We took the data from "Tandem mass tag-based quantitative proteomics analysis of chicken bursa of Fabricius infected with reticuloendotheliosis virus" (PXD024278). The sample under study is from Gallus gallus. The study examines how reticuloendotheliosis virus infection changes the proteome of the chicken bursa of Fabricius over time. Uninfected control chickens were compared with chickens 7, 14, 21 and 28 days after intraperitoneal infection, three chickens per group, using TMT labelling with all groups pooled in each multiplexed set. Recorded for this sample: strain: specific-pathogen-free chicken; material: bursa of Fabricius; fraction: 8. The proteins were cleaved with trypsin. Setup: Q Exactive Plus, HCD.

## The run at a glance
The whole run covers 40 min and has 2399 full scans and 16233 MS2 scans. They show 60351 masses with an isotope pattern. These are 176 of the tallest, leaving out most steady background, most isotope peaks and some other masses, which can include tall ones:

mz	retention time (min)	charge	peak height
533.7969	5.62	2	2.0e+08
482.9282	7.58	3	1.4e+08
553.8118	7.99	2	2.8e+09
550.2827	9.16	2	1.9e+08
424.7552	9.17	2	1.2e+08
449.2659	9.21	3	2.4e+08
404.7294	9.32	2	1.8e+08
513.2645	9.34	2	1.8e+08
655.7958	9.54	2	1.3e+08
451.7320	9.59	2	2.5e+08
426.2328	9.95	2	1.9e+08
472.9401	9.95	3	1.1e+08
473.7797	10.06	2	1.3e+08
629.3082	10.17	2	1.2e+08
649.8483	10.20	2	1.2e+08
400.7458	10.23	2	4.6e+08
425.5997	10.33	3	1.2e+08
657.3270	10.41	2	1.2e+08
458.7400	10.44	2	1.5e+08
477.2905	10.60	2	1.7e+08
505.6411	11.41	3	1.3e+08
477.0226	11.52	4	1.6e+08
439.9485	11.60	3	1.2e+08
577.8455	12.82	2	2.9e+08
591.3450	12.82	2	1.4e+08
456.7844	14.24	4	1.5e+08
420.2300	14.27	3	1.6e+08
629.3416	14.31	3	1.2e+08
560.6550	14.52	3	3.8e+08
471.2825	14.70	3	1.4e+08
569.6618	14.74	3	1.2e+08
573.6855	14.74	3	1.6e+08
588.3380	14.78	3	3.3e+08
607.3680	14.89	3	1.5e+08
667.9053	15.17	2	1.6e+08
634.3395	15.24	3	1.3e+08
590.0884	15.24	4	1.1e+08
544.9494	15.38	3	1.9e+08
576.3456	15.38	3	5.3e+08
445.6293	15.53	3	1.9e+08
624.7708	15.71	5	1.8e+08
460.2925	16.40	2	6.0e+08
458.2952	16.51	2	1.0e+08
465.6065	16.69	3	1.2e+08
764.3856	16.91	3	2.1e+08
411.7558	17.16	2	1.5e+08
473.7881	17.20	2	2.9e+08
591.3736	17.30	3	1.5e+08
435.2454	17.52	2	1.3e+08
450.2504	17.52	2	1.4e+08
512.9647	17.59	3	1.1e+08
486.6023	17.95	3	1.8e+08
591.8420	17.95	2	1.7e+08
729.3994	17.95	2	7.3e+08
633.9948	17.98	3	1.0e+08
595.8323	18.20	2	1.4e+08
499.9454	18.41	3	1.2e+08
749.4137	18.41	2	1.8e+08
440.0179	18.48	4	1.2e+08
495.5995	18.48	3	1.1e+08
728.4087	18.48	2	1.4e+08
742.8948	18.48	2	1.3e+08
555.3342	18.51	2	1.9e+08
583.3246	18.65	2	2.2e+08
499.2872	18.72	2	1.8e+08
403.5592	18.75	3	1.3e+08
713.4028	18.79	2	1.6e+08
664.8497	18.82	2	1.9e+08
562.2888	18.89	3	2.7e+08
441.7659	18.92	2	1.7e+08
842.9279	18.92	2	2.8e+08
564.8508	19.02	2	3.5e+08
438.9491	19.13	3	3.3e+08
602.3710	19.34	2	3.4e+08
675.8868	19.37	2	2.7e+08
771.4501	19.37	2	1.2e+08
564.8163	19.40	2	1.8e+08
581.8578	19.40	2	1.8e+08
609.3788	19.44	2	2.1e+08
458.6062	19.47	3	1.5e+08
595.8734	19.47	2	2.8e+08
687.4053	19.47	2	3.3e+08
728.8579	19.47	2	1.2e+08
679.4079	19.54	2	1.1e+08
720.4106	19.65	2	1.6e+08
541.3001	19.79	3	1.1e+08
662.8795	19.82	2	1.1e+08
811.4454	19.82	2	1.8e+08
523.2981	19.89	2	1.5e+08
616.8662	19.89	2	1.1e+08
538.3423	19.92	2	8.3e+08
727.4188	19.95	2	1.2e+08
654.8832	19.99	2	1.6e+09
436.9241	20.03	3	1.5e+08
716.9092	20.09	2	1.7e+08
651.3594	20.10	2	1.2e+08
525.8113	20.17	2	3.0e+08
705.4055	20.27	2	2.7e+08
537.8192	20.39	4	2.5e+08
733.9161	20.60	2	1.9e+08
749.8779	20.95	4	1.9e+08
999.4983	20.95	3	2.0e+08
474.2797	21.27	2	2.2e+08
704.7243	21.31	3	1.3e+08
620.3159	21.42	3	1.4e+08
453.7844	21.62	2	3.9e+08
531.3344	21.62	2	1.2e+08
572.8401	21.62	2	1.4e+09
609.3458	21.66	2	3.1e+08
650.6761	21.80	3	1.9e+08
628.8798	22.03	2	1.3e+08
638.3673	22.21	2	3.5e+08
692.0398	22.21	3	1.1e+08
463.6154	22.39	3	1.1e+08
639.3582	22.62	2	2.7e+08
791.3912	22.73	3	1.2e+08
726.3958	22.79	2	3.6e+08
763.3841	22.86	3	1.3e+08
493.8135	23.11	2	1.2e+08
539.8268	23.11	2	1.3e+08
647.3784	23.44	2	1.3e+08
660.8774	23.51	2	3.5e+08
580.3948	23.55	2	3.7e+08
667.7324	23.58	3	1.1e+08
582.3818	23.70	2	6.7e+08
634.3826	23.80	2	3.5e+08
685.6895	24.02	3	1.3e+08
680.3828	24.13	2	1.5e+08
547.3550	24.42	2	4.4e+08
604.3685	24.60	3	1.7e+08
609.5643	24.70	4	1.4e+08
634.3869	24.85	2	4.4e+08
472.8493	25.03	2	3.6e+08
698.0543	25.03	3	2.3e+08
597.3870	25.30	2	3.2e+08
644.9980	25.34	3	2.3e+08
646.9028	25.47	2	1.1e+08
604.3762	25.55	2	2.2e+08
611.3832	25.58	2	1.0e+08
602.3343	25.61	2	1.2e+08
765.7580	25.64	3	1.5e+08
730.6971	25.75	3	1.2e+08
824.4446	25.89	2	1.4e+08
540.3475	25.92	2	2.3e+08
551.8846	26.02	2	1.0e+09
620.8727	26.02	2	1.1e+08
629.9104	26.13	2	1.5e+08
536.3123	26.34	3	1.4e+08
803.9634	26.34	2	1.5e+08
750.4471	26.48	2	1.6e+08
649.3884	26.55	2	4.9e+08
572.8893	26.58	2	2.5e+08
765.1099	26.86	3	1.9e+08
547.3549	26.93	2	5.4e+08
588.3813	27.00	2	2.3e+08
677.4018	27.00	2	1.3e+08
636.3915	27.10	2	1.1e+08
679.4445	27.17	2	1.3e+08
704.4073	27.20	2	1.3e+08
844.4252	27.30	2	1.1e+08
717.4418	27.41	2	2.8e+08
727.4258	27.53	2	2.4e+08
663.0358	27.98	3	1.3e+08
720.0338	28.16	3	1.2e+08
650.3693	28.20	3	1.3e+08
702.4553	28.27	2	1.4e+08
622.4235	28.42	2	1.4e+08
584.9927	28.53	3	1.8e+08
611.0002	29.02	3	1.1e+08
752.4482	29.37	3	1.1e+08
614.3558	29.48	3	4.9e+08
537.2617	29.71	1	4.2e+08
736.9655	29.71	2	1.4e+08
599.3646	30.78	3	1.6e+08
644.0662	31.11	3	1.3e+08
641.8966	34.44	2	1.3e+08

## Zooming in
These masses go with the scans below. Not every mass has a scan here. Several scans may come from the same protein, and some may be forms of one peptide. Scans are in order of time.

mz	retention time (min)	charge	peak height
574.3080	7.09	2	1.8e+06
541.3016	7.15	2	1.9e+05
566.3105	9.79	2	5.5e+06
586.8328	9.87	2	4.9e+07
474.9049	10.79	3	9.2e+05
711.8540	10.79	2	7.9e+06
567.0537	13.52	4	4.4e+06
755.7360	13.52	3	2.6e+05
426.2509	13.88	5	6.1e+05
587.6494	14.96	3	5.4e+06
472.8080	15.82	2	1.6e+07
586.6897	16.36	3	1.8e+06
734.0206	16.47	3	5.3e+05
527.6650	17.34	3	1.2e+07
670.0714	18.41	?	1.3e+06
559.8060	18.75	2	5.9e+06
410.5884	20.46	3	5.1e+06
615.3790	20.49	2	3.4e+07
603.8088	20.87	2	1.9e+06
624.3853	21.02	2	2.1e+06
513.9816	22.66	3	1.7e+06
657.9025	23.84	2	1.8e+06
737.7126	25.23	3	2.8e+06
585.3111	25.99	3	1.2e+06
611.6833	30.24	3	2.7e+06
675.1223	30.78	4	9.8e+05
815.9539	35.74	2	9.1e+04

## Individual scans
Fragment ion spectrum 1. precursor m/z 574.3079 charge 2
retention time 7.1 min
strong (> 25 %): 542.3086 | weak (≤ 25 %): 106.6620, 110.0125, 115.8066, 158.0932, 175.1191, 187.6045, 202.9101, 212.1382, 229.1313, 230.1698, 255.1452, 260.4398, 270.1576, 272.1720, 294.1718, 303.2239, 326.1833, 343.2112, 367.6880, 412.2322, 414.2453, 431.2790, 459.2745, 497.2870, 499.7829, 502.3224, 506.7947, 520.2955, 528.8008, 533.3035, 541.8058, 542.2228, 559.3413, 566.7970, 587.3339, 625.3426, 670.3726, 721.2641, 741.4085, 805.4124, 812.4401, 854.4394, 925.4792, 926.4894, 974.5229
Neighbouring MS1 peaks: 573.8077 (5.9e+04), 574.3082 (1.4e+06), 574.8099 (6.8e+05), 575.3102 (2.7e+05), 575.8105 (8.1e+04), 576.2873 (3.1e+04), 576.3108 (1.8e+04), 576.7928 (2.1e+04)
Top candidate: [TMT6plex]-TQQM[Oxidation]AAPR (firm, 99%)
From: Pre-mRNA-processing factor 17 (RCJMB04_4l13, Q5ZLV3)
Fragment assignments: {"158.09": "y1-NH3", "175.12": "y1", "230.17": "cleaved tag", "255.15": "y2-NH3", "272.17": "y2", "303.22": "a1", "326.18": "y3-NH3", "343.21": "y3", "414.25": "y4", "431.28": "a2", "459.27": "b2", "497.29": "y5-CH4SO", "542.31": "precursor-CH4SO(2+)", "559.34": "a3", "587.33": "b3", "625.34": "y6-CH4SO", "670.37": "b4-CH4SO", "741.41": "b5-CH4SO", "805.41": "b5"}

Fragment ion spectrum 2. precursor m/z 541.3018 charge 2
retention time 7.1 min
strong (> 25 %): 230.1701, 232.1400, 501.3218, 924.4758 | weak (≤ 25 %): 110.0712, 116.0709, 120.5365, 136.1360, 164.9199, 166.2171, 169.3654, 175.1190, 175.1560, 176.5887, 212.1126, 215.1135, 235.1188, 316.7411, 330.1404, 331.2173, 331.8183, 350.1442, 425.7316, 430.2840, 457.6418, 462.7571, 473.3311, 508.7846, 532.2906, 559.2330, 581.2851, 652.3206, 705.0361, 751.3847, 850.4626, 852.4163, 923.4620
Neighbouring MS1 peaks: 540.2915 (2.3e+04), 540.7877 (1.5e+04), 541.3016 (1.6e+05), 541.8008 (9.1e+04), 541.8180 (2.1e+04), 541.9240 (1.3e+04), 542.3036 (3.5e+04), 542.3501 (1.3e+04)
Top candidate: [TMT6plex]-TVAPHDGR (fair, 75%); something else (speculative, 25%)
From: Round spermatid basic protein 1 like (RSBN1L, A0A8V0Y5U2), if the peptide is right
Fragment assignments: {"110.07": "H immonium", "175.12": "y1", "215.11": "y2-NH3", "230.17": "cleaved tag", "232.14": "y2", "235.12": "internal PH", "330.14": "y3-NH3", "331.22": "b1", "350.14": "internal PHD", "425.73": "b6(2+)", "430.28": "b2", "473.33": "a3", "501.32": "b3", "532.29": "precursor-H2O(2+)", "581.29": "y5", "652.32": "y6", "751.38": "y7", "850.46": "b6"}

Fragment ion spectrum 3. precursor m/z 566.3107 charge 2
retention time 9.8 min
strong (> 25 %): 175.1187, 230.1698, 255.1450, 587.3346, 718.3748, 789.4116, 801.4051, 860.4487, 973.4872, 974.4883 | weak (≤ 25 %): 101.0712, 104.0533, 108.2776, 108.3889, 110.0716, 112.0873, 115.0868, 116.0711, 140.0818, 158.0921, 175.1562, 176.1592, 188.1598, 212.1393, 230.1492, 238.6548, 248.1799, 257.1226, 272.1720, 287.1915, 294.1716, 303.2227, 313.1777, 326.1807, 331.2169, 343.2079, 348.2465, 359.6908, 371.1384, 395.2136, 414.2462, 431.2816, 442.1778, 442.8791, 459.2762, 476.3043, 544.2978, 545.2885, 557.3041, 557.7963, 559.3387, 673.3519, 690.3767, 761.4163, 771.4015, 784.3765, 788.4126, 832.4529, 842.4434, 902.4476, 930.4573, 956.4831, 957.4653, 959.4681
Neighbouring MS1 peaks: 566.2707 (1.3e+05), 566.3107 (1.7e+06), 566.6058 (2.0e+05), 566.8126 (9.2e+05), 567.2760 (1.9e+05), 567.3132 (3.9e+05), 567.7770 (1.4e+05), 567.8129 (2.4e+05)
Against scan 1, the neutral mass is about 15.99 Da lighter. Shared peaks include scan 1's b2, b3, y1, y2, y3 and y4. Moved by the same mass: that scan's b5 to 789.41.
Top candidate: [TMT6plex]-TQQMAAPR (firm, 99%)
From: Pre-mRNA-processing factor 17 (RCJMB04_4l13, Q5ZLV3)
Fragment assignments: {"101.07": "Q immonium", "104.05": "M immonium", "112.09": "R-NH3 immonium", "158.09": "y1-NH3", "175.12": "y1", "230.17": "cleaved tag", "255.15": "y2-NH3", "257.12": "internal QQ", "272.17": "y2", "303.22": "a1", "326.18": "y3-NH3", "331.22": "b1", "343.21": "y3", "414.25": "y4", "431.28": "a2", "459.28": "b2", "545.29": "y5", "557.30": "precursor-H2O(2+)", "557.80": "precursor-NH3(2+)", "559.34": "a3", "587.33": "b3", "673.35": "y6", "690.38": "a4", "718.37": "b4", "761.42": "a5", "771.40": "b5-H2O", "784.38": "y7-NH3", "789.41": "b5", "801.41": "y7", "832.45": "a6", "842.44": "b6-H2O", "860.45": "b6"}

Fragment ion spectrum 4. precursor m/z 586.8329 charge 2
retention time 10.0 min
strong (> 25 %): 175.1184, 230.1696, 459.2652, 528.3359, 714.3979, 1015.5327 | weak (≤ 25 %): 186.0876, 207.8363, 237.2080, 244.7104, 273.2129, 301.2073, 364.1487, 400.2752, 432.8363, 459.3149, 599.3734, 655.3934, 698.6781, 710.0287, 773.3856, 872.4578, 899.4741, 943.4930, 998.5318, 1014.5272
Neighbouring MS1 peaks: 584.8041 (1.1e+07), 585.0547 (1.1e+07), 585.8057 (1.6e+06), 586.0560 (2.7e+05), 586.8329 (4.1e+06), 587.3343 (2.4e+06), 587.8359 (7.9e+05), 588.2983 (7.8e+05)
Top candidate: [TMT6plex]-AVQADGQVR (firm, 99%)
From: Programmed cell death 6-interacting protein (PDCD6IP, Q5ZJ70)
Fragment assignments: {"175.12": "y1", "186.09": "internal GQ", "230.17": "cleaved tag", "273.21": "a1", "301.21": "b1", "400.28": "b2", "459.27": "y4", "528.34": "b3", "599.37": "b4", "714.40": "b5", "773.39": "y7", "872.46": "y8", "899.47": "b7", "998.53": "b8"}

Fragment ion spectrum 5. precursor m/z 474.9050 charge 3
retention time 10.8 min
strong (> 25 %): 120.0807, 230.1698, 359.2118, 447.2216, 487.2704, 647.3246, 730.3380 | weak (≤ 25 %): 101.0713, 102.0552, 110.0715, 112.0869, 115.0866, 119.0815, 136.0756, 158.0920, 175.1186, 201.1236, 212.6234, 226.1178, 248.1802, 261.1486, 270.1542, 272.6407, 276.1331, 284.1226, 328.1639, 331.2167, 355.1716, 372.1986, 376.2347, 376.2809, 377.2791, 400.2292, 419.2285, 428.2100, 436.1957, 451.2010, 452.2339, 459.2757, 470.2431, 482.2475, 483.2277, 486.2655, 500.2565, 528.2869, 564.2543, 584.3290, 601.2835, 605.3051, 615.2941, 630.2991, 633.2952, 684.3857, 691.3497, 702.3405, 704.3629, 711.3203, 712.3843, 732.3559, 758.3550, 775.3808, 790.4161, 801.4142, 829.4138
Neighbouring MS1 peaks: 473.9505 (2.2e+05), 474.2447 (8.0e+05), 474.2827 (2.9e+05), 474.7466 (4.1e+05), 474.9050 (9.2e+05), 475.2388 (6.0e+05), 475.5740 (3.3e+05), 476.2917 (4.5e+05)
Top candidate: [TMT6plex]-EQPQFQNM[Oxidation]R (good, 95%)
From: UV excision repair protein RAD23 (RAD23A, A0A8V0XK64)
Fragment assignments: {"101.07": "Q immonium", "102.06": "E immonium", "112.09": "R-NH3 immonium", "120.08": "F immonium", "158.09": "y1-NH3", "175.12": "y1", "230.17": "cleaved tag", "331.22": "a1", "359.21": "b1", "372.20": "y3-CH4SO", "436.20": "y3", "459.28": "a2", "470.24": "b2-NH3", "487.27": "b2", "500.26": "y4-CH4SO", "564.25": "y4", "647.32": "y5-CH4SO", "684.39": "a4", "711.32": "y5", "712.38": "b4", "775.38": "y6-CH4SO"}

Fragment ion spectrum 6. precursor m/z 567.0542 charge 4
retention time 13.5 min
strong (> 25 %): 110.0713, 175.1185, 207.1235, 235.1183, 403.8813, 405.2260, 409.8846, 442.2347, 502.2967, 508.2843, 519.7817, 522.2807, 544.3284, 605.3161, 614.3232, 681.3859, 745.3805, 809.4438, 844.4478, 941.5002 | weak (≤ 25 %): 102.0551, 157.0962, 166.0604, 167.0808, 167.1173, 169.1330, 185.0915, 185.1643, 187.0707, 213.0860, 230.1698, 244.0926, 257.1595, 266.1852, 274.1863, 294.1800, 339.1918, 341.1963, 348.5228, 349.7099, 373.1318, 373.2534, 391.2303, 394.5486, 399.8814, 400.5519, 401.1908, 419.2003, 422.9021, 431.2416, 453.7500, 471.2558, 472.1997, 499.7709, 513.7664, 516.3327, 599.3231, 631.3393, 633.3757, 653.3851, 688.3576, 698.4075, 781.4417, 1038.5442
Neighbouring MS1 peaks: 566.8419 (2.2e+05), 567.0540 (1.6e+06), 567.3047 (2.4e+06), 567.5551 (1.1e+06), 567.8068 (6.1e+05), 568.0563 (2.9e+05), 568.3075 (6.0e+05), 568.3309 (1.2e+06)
Top candidate: [TMT6plex]-GSGLHQPHPSPPVGGEEVVR (firm, 99%)
From: ARF interacting protein 2 (ARFIP2, A0A8V0X678)
Fragment assignments: {"102.06": "E immonium", "110.07": "H immonium", "157.10": "internal VG", "167.08": "internal PS-H2O", "175.12": "y1", "185.09": "internal PS", "187.07": "internal GE", "207.12": "internal PH-CO", "230.17": "cleaved tag", "235.12": "internal PH", "244.09": "internal GGE", "257.16": "y2-NH3", "274.19": "y2", "294.18": "internal PPV", "341.20": "b5(2+)", "348.52": "b8(3+)", "373.13": "internal GGEE", "373.25": "y3", "405.23": "b6(2+)", "409.88": "b10(3+)", "419.20": "internal PHPS", "431.24": "b3", "442.23": "b11(3+)", "453.75": "b7(2+)", "471.26": "y9(2+)", "502.30": "y4", "513.77": "b8-NH3(2+)", "516.33": "a4", "519.78": "y10(2+)", "522.28": "b8(2+)", "544.33": "b4", "605.32": "b10-H2O(2+)", "614.32": "b10(2+)", "631.34": "y5", "681.39": "b5", "688.36": "y6", "745.38": "y7", "809.44": "b6", "844.45": "y8", "941.50": "y9", "1038.54": "y10"}

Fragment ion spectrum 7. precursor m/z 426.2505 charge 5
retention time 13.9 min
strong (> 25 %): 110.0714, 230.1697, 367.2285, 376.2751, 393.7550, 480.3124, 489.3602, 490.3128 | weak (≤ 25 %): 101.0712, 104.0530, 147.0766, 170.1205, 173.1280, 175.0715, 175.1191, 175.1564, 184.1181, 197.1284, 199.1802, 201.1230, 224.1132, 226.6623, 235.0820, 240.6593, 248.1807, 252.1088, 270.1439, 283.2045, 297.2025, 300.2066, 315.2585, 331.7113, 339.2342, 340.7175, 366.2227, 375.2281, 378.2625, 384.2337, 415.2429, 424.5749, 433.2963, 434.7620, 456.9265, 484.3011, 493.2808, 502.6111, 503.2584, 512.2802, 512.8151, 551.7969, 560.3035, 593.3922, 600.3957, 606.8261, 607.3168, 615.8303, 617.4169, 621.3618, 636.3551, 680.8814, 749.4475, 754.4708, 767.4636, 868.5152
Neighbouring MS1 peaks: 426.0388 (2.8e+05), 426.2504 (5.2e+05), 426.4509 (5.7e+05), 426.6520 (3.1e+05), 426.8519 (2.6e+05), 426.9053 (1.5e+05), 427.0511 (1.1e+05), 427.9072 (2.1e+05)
Top candidate: [TMT6plex]-HLISSLQNHNHQLK[TMT6plex] (firm, 99%)
From: E3 ubiquitin-protein ligase BRE1A (RNF20, Q5ZLS3)
Fragment assignments: {"101.07": "Q immonium", "110.07": "H immonium", "147.08": "internal SS-CO", "173.13": "internal IS-CO", "175.07": "internal SS", "184.12": "b1(2+)", "201.12": "internal IS", "224.11": "internal NH-CO", "230.17": "cleaved tag", "240.66": "b2(2+)", "252.11": "internal NH", "297.20": "b3(2+)", "331.71": "b4-H2O(2+)", "339.23": "a1", "340.72": "b4(2+)", "367.23": "b1", "375.23": "b5-H2O(2+)", "376.28": "y1", "384.23": "b5(2+)", "434.76": "y5(2+)", "480.31": "b2", "489.36": "y2", "512.28": "y11(3+)", "551.80": "y7-NH3(2+)", "593.39": "b3", "600.40": "y3-NH3", "615.83": "y8-NH3(2+)", "617.42": "y3", "680.88": "y9(2+)", "749.45": "b5-H2O", "754.47": "y4", "767.46": "b5", "868.52": "y5"}

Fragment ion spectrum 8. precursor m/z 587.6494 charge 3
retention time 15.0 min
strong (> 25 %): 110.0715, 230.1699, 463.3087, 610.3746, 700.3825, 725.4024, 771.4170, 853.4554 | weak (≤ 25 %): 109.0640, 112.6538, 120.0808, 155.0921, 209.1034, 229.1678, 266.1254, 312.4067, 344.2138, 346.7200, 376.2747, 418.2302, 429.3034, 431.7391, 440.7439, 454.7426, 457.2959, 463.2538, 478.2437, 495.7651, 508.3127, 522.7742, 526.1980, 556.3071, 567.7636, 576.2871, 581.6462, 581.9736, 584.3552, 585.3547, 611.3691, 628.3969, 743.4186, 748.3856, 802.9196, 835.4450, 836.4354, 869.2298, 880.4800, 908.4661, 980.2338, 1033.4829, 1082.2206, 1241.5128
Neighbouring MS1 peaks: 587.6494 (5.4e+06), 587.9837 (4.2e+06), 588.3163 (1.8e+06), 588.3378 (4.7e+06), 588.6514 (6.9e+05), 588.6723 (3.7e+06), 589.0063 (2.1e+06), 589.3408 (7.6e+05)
Top candidate: [TMT6plex]-NIQN[Deamidated]AHQDFSK[TMT6plex] (firm, 99%)
From: Programmed cell death 6-interacting protein (PDCD6IP, Q5ZJ70)
Fragment assignments: {"110.07": "H immonium", "120.08": "F immonium", "209.10": "internal AH", "230.17": "cleaved tag", "266.13": "internal HQ", "344.21": "b1", "376.27": "y1", "418.23": "y5-H2O(2+)", "429.30": "a2", "454.74": "b6(2+)", "457.30": "b2", "463.31": "y2", "495.77": "y6(2+)", "522.77": "y7-NH3(2+)", "576.29": "b8(2+)", "581.65": "precursor-H2O(3+)", "581.97": "precursor-NH3(3+)", "585.35": "b3", "610.37": "y3", "700.38": "b4", "725.40": "y4", "743.42": "a5", "771.42": "b5", "835.45": "y5-H2O", "836.44": "y5-NH3", "853.46": "y5", "880.48": "a6", "908.47": "b6"}

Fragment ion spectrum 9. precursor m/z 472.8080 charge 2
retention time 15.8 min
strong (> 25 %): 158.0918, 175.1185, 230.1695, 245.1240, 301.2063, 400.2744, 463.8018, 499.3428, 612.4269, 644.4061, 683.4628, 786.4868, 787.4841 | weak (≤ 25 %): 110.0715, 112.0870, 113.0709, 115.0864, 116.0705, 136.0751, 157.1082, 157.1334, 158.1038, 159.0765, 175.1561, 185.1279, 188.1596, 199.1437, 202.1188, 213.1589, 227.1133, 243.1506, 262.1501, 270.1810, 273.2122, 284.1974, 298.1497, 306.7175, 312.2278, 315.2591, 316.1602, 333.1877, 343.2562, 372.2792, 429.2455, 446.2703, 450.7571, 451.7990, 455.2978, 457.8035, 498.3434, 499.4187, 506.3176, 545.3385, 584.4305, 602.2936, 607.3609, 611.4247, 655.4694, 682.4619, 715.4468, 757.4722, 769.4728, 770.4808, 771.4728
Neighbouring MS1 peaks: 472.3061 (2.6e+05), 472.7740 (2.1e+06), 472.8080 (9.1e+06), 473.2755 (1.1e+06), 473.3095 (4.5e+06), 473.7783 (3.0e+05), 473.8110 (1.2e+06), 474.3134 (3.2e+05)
Top candidate: [TMT6plex]-AVVLASR (good, 90%)
From: Pre-mRNA-processing factor 17 (RCJMB04_4l13, Q5ZLV3)
Fragment assignments: {"112.09": "R-NH3 immonium", "157.11": "y1-H2O", "157.13": "internal LA-CO", "158.09": "y1-NH3", "159.08": "internal AS", "175.12": "y1", "185.13": "internal LA", "199.14": "internal VV", "213.16": "internal VL", "230.17": "cleaved tag", "245.12": "y2-NH3", "262.15": "y2", "273.21": "a1", "284.20": "internal VLA", "301.21": "b1", "312.23": "internal VVL", "316.16": "y3-NH3", "333.19": "y3", "372.28": "a2", "400.27": "b2", "429.25": "y4-NH3", "446.27": "y4", "463.80": "precursor-H2O(2+)", "499.34": "b3", "545.34": "y5", "584.43": "a4", "612.43": "b4", "644.41": "y6", "655.47": "a5", "683.46": "b5"}

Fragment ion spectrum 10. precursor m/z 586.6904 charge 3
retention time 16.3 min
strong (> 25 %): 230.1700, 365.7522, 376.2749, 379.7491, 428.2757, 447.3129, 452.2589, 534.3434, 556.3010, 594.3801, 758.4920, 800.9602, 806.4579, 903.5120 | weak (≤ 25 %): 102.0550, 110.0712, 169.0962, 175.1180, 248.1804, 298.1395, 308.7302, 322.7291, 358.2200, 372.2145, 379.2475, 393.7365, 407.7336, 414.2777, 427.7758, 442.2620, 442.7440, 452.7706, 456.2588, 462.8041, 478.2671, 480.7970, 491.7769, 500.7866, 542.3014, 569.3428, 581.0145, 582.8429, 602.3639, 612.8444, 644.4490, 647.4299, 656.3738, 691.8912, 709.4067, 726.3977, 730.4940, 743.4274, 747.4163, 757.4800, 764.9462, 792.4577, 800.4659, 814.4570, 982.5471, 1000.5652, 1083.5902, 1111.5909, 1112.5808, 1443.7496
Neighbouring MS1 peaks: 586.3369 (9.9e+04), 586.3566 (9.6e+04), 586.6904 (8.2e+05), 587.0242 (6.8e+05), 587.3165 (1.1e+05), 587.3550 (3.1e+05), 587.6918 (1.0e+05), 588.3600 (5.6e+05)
Top candidate: [TMT6plex]-GK[TMT6plex]NPPPDFAK[TMT6plex] (firm, 99%)
From: Importin subunit alpha-5 (KPNA1, Q5ZML1)
Fragment assignments: {"230.17": "cleaved tag", "322.73": "b2(2+)", "376.27": "y1", "379.75": "b3(2+)", "428.28": "b4(2+)", "447.31": "y2", "452.26": "y6(2+)", "491.78": "y7-H2O(2+)", "500.79": "y7(2+)", "581.01": "precursor-NH3(3+)", "582.84": "b7(2+)", "594.38": "y3", "644.45": "b2", "656.37": "b8(2+)", "691.89": "b9(2+)", "709.41": "y4", "730.49": "a3", "758.49": "b3", "806.46": "y5", "903.51": "y6", "982.55": "y7-H2O", "1000.57": "y7"}

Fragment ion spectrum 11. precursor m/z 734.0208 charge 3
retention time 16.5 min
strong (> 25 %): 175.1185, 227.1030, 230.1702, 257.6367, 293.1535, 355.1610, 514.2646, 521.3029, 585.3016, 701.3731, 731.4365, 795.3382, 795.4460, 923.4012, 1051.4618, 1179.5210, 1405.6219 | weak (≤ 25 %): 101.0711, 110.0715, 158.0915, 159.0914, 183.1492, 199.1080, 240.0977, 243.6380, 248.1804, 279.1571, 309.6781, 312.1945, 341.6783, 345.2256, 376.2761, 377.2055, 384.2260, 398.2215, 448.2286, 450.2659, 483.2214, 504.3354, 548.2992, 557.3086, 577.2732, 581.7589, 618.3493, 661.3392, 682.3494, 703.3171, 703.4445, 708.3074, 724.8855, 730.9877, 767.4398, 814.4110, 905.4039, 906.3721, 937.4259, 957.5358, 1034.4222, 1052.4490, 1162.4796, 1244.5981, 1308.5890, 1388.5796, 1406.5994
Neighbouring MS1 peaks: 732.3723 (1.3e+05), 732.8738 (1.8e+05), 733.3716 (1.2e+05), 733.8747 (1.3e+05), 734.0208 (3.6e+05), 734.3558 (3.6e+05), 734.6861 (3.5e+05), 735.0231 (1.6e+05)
Top candidate: [TMT6plex]-M[Oxidation]HAPLPEQQQSMESWR (firm, 99%)
From: LTD domain-containing protein (LOC416755, A0A8V0Z0T4)
Fragment assignments: {"101.07": "Q immonium", "110.07": "H immonium", "158.09": "y1-NH3", "159.09": "W immonium", "175.12": "y1", "199.11": "internal PE-CO", "227.10": "internal PE", "230.17": "cleaved tag", "257.64": "b2(2+)", "293.15": "b3(2+)", "341.68": "b4(2+)", "355.16": "internal PEQ", "377.21": "b1", "398.22": "b5(2+)", "448.23": "y3", "450.27": "b2-CH4SO", "483.22": "internal PEQQ", "514.26": "b2", "521.30": "b3-CH4SO", "557.31": "a3", "577.27": "y4", "581.76": "y9-NH3(2+)", "585.30": "b3", "682.35": "b4", "703.32": "y11(2+)", "708.31": "y5", "731.44": "b5-CH4SO", "767.44": "a5", "795.34": "y6", "795.45": "b5", "905.40": "y7-H2O", "906.37": "y7-NH3", "923.40": "y7", "957.54": "b7-CH4SO", "1034.42": "y8-NH3", "1051.46": "y8", "1162.48": "y9-NH3", "1179.52": "y9", "1388.58": "y11-NH3", "1405.62": "y11"}

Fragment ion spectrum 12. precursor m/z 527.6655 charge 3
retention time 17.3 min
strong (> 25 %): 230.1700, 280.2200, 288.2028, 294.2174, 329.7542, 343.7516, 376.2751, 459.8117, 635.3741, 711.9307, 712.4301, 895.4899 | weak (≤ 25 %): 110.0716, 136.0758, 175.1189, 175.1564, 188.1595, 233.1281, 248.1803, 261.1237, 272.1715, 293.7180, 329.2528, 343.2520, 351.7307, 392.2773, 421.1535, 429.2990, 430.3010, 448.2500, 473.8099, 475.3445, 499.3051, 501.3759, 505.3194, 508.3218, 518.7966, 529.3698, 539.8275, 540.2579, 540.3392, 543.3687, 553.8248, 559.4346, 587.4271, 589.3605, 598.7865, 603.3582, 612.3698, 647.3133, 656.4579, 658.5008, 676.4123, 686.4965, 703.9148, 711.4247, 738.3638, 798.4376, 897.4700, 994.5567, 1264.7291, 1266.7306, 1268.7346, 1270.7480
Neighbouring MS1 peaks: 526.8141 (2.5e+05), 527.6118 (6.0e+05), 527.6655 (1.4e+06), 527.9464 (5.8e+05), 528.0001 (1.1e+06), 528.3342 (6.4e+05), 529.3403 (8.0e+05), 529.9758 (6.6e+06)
Top candidate: [TMT6plex]-K[TMT6plex]VPYC[Carbamidomethyl]VK[TMT6plex] (firm, 99%)
From: Pre-mRNA-processing factor 17 (RCJMB04_4l13, Q5ZLV3)
Fragment assignments: {"136.08": "Y immonium", "230.17": "cleaved tag", "294.22": "b1(2+)", "343.75": "b2(2+)", "376.28": "y1", "392.28": "b3(2+)", "421.15": "internal PYC[Carbamidomethyl]", "448.25": "y5(2+)", "473.81": "b4(2+)", "475.34": "y2", "553.82": "b5(2+)", "559.43": "a1", "587.43": "b1", "603.36": "b6(2+)", "635.37": "y3", "658.50": "a2", "686.50": "b2", "798.44": "y4", "895.49": "y5", "994.56": "y6"}

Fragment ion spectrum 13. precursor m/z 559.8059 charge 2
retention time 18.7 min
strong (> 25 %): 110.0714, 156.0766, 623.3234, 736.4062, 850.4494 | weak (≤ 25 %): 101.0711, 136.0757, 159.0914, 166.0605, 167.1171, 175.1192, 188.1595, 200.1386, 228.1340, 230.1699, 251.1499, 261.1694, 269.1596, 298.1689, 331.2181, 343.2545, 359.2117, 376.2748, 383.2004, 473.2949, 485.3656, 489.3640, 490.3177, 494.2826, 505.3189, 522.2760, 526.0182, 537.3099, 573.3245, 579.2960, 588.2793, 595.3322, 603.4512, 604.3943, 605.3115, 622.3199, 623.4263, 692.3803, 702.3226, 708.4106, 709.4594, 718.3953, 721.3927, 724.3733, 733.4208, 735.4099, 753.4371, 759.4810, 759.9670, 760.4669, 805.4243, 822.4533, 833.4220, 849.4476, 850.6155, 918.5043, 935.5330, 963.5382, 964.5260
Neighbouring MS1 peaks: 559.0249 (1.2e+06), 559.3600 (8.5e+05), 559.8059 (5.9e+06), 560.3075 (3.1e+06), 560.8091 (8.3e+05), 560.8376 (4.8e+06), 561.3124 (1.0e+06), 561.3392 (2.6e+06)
Top candidate: [TMT6plex]-EYTINIH (firm, 98%)
From: Large ribosomal subunit protein eL31 (RPL31, A0A1L1RT94)
Fragment assignments: {"110.07": "H immonium", "136.08": "Y immonium", "156.08": "y1", "200.14": "internal IN-CO", "228.13": "internal IN", "230.17": "cleaved tag", "251.15": "y2-H2O", "269.16": "y2", "331.22": "a1", "359.21": "b1", "383.20": "y3", "494.28": "a2", "522.28": "b2", "595.33": "a3", "605.31": "b3-H2O", "623.32": "b3", "708.41": "a4", "718.40": "b4-H2O", "736.41": "b4", "822.45": "a5", "833.42": "b5-NH3", "850.45": "b5", "935.53": "a6", "963.54": "b6"}

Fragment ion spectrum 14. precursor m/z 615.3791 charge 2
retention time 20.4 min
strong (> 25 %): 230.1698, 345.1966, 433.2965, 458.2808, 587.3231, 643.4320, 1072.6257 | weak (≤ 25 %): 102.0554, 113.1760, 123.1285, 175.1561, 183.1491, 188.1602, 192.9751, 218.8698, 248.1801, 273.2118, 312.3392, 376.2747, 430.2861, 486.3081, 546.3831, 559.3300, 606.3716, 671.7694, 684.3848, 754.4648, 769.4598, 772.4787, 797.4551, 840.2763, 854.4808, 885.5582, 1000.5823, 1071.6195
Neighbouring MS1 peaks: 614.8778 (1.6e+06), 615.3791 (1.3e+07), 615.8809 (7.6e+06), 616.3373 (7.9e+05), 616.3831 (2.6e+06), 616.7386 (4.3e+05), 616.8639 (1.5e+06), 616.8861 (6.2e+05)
Top candidate: [TMT6plex]-DLEPIGK[TMT6plex] (firm, 99%)
From: Programmed cell death 6-interacting protein (PDCD6IP, Q5ZJ70)
Fragment assignments: {"102.06": "E immonium", "230.17": "cleaved tag", "345.20": "b1", "376.27": "y1", "430.29": "a2", "433.30": "y2", "458.28": "b2", "546.38": "y3", "559.33": "a3", "587.32": "b3", "606.37": "precursor-H2O(2+)", "643.43": "y4", "754.46": "y5-H2O", "769.46": "a5", "772.48": "y5", "797.46": "b5", "854.48": "b6", "885.56": "y6"}

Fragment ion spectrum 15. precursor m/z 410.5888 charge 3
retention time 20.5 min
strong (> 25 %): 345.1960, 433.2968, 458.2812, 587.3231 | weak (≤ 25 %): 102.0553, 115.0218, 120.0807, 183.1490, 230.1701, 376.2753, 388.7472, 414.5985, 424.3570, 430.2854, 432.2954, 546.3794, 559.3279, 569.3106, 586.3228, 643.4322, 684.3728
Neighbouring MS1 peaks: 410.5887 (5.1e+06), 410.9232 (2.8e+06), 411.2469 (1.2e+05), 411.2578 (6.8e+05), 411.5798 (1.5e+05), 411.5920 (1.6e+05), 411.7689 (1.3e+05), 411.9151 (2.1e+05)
The same neutral mass as scan 14, in a different charge state and at about the same time. The peaks in common include scan 14's b1, b2, b3, y1, y2, y3 and y4.
Top candidate: [TMT6plex]-DLEPIGK[TMT6plex] (firm, 99%)
From: Programmed cell death 6-interacting protein (PDCD6IP, Q5ZJ70)
Fragment assignments: {"102.06": "E immonium", "230.17": "cleaved tag", "345.20": "b1", "376.28": "y1", "430.29": "a2", "433.30": "y2", "458.28": "b2", "546.38": "y3", "559.33": "a3", "569.31": "b3-H2O", "587.32": "b3", "643.43": "y4", "684.37": "b4"}

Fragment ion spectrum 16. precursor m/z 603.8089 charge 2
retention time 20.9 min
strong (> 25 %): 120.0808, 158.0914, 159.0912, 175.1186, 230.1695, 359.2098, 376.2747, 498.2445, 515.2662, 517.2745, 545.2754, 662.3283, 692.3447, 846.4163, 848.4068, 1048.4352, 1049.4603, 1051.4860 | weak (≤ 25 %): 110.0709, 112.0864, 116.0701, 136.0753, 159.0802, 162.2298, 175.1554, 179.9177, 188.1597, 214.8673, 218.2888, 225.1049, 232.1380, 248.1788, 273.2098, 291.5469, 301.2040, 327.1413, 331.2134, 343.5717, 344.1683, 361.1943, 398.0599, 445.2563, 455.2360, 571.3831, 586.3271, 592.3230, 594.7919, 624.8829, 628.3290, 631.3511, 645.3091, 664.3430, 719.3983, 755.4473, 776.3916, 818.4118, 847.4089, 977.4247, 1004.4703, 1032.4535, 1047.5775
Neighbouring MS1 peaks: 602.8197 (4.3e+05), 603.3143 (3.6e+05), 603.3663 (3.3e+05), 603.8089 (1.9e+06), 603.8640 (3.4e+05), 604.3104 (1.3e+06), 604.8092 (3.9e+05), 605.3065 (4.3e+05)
Top candidate: [TMT6plex]-EGEFPGWR (good, 95%)
From: Unconventional myosin-Ic (MYO1C, Q5ZLA6)
Fragment assignments: {"112.09": "R-NH3 immonium", "120.08": "F immonium", "158.09": "y1-NH3", "159.09": "W immonium", "175.12": "y1", "230.17": "cleaved tag", "331.21": "a1", "344.17": "y2-NH3", "359.21": "b1", "361.19": "y2", "498.24": "y4-NH3", "515.27": "y4", "517.27": "a3", "545.28": "b3", "594.79": "precursor-H2O(2+)", "645.31": "y5-NH3", "662.33": "y5", "664.34": "a4", "692.34": "b4", "846.42": "b6", "848.41": "y7"}

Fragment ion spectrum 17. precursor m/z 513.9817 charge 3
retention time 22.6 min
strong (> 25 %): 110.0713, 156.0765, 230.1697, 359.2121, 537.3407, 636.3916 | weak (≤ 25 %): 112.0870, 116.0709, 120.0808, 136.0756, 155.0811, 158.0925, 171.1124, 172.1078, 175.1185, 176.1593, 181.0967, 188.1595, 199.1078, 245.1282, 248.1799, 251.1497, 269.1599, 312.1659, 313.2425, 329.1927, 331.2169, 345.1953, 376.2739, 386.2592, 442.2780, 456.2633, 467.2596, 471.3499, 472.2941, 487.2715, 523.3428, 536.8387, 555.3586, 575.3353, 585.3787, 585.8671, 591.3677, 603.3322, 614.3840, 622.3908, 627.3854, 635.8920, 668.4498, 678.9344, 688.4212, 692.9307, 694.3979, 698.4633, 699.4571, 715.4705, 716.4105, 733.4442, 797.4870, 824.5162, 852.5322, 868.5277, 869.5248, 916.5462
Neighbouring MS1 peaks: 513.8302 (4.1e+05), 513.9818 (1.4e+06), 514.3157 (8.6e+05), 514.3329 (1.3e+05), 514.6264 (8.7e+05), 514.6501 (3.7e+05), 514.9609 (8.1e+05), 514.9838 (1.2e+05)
Top candidate: [TMT6plex]-EPFIK[TMT6plex]PTLH (firm, 99%)
From: Platelet endothelial cell adhesion molecule (PECAM1, A0A8V1AN16)
Fragment assignments: {"110.07": "H immonium", "120.08": "F immonium", "156.08": "y1", "171.11": "internal PT-CO", "181.10": "internal PT-H2O", "199.11": "internal PT", "230.17": "cleaved tag", "245.13": "internal PF", "251.15": "y2-H2O", "269.16": "y2", "331.22": "a1", "359.21": "b1", "456.26": "b2", "467.26": "y4", "471.35": "internal IK[TMT6plex]", "537.34": "b5(2+)", "575.34": "a3", "585.87": "b6(2+)", "591.37": "y8(2+)", "603.33": "b3", "627.39": "b7-H2O(2+)", "636.39": "b7(2+)", "688.42": "a4", "692.93": "b8(2+)", "715.47": "internal PFIK[TMT6plex]", "716.41": "b4", "824.52": "y5"}

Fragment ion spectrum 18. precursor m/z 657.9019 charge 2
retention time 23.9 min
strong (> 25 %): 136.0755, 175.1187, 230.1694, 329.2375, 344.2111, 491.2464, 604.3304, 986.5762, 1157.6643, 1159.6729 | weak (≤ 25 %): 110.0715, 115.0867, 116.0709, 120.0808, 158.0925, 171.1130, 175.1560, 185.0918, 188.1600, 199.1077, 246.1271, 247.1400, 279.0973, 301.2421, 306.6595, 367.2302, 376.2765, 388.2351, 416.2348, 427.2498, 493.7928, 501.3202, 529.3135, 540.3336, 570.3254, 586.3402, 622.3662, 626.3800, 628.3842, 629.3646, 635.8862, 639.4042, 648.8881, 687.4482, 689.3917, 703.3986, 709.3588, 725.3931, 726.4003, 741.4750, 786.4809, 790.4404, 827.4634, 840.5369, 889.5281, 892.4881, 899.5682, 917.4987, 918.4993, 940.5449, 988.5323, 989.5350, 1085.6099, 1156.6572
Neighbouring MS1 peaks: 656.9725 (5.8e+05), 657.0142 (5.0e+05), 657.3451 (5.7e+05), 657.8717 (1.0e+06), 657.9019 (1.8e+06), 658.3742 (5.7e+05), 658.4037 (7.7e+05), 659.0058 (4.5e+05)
Top candidate: [TMT6plex]-GELVLVTGAAR (firm, 99%)
From: Estradiol 17-beta-dehydrogenase 11 (HSD17B13, A0A8V0XK46)
Fragment assignments: {"158.09": "y1-NH3", "175.12": "y1", "230.17": "cleaved tag", "344.21": "y7(2+)", "388.24": "a2", "416.23": "b2", "501.32": "a3", "529.31": "b3", "628.38": "b4", "648.89": "precursor-H2O(2+)", "741.48": "b5", "786.48": "y8", "840.54": "b6", "899.57": "y9"}

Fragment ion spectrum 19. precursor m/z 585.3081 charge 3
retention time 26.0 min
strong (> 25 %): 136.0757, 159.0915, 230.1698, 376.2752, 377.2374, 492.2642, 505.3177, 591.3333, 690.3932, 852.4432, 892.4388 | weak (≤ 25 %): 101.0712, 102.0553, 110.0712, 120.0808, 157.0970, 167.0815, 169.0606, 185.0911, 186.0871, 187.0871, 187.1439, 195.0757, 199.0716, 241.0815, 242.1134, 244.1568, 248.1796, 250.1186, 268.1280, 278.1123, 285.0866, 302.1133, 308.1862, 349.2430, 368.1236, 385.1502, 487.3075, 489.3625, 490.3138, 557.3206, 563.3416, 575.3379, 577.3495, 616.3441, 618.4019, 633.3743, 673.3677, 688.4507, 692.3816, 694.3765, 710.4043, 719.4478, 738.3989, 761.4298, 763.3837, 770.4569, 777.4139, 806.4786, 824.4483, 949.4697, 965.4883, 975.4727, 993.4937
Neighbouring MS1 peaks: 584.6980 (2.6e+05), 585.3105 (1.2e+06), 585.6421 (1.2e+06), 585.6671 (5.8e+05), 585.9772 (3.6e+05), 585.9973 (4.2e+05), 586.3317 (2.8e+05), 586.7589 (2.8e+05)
Top candidate: [TMT6plex]-FN[Deamidated]VWDTAGQEK[TMT6plex] (firm, 99%)
From: GTP-binding nuclear protein Ran (RAN, P42558)
Fragment assignments: {"101.07": "Q immonium", "102.06": "E immonium", "120.08": "F immonium", "159.09": "W immonium", "186.09": "internal GQ", "230.17": "cleaved tag", "244.16": "y2-H2O(2+)", "302.11": "internal WD", "308.19": "y3-H2O(2+)", "349.24": "a1", "376.28": "y1", "377.24": "b1", "487.31": "y2-H2O", "492.26": "b2", "505.32": "y2", "563.34": "a3", "591.33": "b3", "616.34": "y3-NH3", "633.37": "y3", "673.37": "y4-NH3", "690.39": "y4", "761.43": "y5", "777.41": "b4", "892.44": "b5", "965.49": "a6", "975.47": "b6-H2O", "993.49": "b6"}

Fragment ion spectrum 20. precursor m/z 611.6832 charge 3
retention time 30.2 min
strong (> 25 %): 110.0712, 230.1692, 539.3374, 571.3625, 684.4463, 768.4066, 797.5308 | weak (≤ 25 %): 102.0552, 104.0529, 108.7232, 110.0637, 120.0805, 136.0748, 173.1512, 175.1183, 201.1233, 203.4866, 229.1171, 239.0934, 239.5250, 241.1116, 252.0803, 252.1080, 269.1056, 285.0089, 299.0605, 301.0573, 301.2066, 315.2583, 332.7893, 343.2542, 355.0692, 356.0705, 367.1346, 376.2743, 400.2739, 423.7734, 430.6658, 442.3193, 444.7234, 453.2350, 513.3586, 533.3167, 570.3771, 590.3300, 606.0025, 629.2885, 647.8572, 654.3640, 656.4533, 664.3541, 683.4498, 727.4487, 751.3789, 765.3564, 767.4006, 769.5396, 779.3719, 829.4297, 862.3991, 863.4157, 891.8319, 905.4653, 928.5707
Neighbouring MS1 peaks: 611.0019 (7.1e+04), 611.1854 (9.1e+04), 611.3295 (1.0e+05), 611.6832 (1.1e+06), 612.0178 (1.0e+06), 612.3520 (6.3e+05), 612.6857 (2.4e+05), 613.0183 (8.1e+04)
Top candidate: [TMT6plex]-LVELLMHNDYK[TMT6plex] (firm, 99%)
From: Importin subunit alpha-5 (KPNA1, Q5ZML1)
Fragment assignments: {"102.06": "E immonium", "104.05": "M immonium", "110.07": "H immonium", "136.07": "Y immonium", "201.12": "internal VE-CO", "229.12": "internal VE", "230.17": "cleaved tag", "241.11": "internal MH-CO", "252.11": "internal HN", "269.11": "internal MH", "315.26": "a1", "343.25": "b1", "367.13": "internal HND", "376.27": "y1", "442.32": "b2", "444.72": "y5-NH3(2+)", "453.24": "y5(2+)", "533.32": "b7(2+)", "539.34": "y2", "571.36": "b3", "606.00": "precursor-NH3(3+)", "647.86": "b9(2+)", "654.36": "y3", "656.45": "a4", "684.45": "b4", "751.38": "y4-NH3", "768.41": "y4", "769.54": "a5", "797.53": "b5", "905.47": "y5", "928.57": "b6"}

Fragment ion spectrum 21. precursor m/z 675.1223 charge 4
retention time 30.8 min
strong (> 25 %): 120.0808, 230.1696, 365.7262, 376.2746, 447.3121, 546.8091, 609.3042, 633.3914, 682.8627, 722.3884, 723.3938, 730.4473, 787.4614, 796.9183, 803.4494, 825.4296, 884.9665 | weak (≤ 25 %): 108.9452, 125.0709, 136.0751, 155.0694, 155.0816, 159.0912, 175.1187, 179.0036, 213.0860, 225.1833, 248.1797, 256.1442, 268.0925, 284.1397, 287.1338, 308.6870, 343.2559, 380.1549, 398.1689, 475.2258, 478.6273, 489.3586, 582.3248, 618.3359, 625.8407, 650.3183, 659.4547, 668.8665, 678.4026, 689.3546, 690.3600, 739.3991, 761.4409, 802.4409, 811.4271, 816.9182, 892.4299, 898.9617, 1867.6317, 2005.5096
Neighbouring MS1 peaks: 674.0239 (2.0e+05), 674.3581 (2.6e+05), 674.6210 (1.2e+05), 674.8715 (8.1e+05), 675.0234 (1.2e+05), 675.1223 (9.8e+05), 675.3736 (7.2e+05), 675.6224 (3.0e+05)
Top candidate: [TMT6plex]-FK[TMT6plex]ENDASNIDGFLGPWAK[TMT6plex] picked at isotope +1 (firm, 99%)
From: Pre-mRNA-processing factor 17 (RCJMB04_4l13, Q5ZLV3)
Fragment assignments: {"120.08": "F immonium", "155.08": "internal GP", "159.09": "W immonium", "230.17": "cleaved tag", "256.14": "internal PW-CO", "284.14": "internal PW", "308.69": "y3-NH3(2+)", "365.73": "y4(2+)", "376.27": "y1", "447.31": "y2", "546.81": "b5(2+)", "582.32": "b6(2+)", "625.84": "b7(2+)", "633.39": "y3", "682.86": "b8(2+)", "730.45": "y4", "739.40": "b9(2+)", "787.46": "y5", "796.92": "b10(2+)", "816.92": "b11-NH3(2+)", "825.43": "b11(2+)", "898.96": "b12(2+)"}

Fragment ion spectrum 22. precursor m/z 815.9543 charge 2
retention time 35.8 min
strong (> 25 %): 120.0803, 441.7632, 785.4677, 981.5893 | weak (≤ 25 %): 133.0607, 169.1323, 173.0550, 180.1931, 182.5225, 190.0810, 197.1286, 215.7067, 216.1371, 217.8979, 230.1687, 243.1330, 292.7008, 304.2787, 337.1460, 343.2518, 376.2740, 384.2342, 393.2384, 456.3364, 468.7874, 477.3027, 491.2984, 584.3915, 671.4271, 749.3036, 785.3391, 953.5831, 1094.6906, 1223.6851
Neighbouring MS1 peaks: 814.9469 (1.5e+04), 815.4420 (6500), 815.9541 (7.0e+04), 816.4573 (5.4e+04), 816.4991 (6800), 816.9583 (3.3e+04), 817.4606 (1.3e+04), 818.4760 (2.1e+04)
Top candidate: [TMT6plex]-LLQSNPVLEAFGN (firm, 99%)
From: Unconventional myosin-Ic (MYO1C, Q5ZLA6) (or a close relative)
Fragment assignments: {"120.08": "F immonium", "133.06": "y1", "169.13": "internal PV-CO", "173.06": "y2-NH3", "190.08": "y2", "197.13": "internal PV", "230.17": "cleaved tag", "243.13": "internal LE", "337.15": "y3", "343.25": "b1", "456.34": "b2", "584.39": "b3", "671.43": "b4", "785.47": "b5", "981.59": "b7"}

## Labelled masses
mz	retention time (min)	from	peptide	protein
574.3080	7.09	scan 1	[TMT6plex]-TQQM[Oxidation]AAPR	Pre-mRNA-processing factor 17 (Q5ZLV3)
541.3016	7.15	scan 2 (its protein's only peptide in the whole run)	[TMT6plex]-TVAPHDGR (uncertain)	RSBN1L, if the peptide is right (rests on one peptide)
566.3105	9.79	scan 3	[TMT6plex]-TQQMAAPR	Pre-mRNA-processing factor 17 (Q5ZLV3)
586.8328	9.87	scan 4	[TMT6plex]-AVQADGQVR	PDCD6IP
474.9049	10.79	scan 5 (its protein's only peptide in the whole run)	[TMT6plex]-EQPQFQNM[Oxidation]R	RAD23A (rests on one peptide)
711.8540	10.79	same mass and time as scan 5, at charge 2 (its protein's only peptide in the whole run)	[TMT6plex]-EQPQFQNM[Oxidation]R	RAD23A (rests on one peptide)
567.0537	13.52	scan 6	[TMT6plex]-GSGLHQPHPSPPVGGEEVVR	ARFIP2
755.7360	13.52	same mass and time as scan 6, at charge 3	[TMT6plex]-GSGLHQPHPSPPVGGEEVVR	ARFIP2
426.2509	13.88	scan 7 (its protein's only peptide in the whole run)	[TMT6plex]-HLISSLQNHNHQLK[TMT6plex]	RNF20 (rests on one peptide)
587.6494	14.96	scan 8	[TMT6plex]-NIQN[Deamidated]AHQDFSK[TMT6plex]	PDCD6IP
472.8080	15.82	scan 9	[TMT6plex]-AVVLASR	Pre-mRNA-processing factor 17 (Q5ZLV3)
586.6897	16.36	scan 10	[TMT6plex]-GK[TMT6plex]NPPPDFAK[TMT6plex]	KPNA1
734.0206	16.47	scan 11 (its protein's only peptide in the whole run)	[TMT6plex]-M[Oxidation]HAPLPEQQQSMESWR	LTD domain-containing protein (A0A8V0Z0T4) (rests on one peptide)
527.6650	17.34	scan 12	[TMT6plex]-K[TMT6plex]VPYC[Carbamidomethyl]VK[TMT6plex]	Pre-mRNA-processing factor 17 (Q5ZLV3)
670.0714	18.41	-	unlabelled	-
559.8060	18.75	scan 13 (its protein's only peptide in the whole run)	[TMT6plex]-EYTINIH	RPL31 (rests on one peptide)
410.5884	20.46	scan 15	[TMT6plex]-DLEPIGK[TMT6plex]	PDCD6IP
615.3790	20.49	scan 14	[TMT6plex]-DLEPIGK[TMT6plex]	PDCD6IP
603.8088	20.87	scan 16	[TMT6plex]-EGEFPGWR	MYO1C
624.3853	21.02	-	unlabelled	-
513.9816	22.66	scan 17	[TMT6plex]-EPFIK[TMT6plex]PTLH	PECAM1
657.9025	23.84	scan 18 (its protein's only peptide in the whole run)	[TMT6plex]-GELVLVTGAAR	HSD17B13 (rests on one peptide)
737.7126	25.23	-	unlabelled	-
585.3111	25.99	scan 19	[TMT6plex]-FN[Deamidated]VWDTAGQEK[TMT6plex]	RAN
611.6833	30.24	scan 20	[TMT6plex]-LVELLMHNDYK[TMT6plex]	KPNA1
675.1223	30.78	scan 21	[TMT6plex]-FK[TMT6plex]ENDASNIDGFLGPWAK[TMT6plex] picked at isotope +1	Pre-mRNA-processing factor 17 (Q5ZLV3)
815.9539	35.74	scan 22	[TMT6plex]-LLQSNPVLEAFGN	MYO1C (or a close relative)

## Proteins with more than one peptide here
- Scans 1, 3, 9, 12 and 21: 4 peptides of Pre-mRNA-processing factor 17 (RCJMB04_4l13, Q5ZLV3). These scans cover residues 31-37, 102-109, 182-199 and 375-381 of its 580 residues.
- Scans 4, 8, 14 and 15: 3 peptides of Programmed cell death 6-interacting protein (PDCD6IP, Q5ZJ70). These scans cover residues 332-338, 506-514 and 632-642 of its 882 residues.
- Scans 10 and 20: 2 peptides of Importin subunit alpha-5 (KPNA1, Q5ZML1). These scans cover residues 242-251 and 301-311 of its 538 residues.
- Scans 16 and 22: 2 peptides of Unconventional myosin-Ic (MYO1C, Q5ZLA6). These scans cover residues 139-151 and 370-377 of its 1028 residues. 1 of the peptides could also come from a close relative.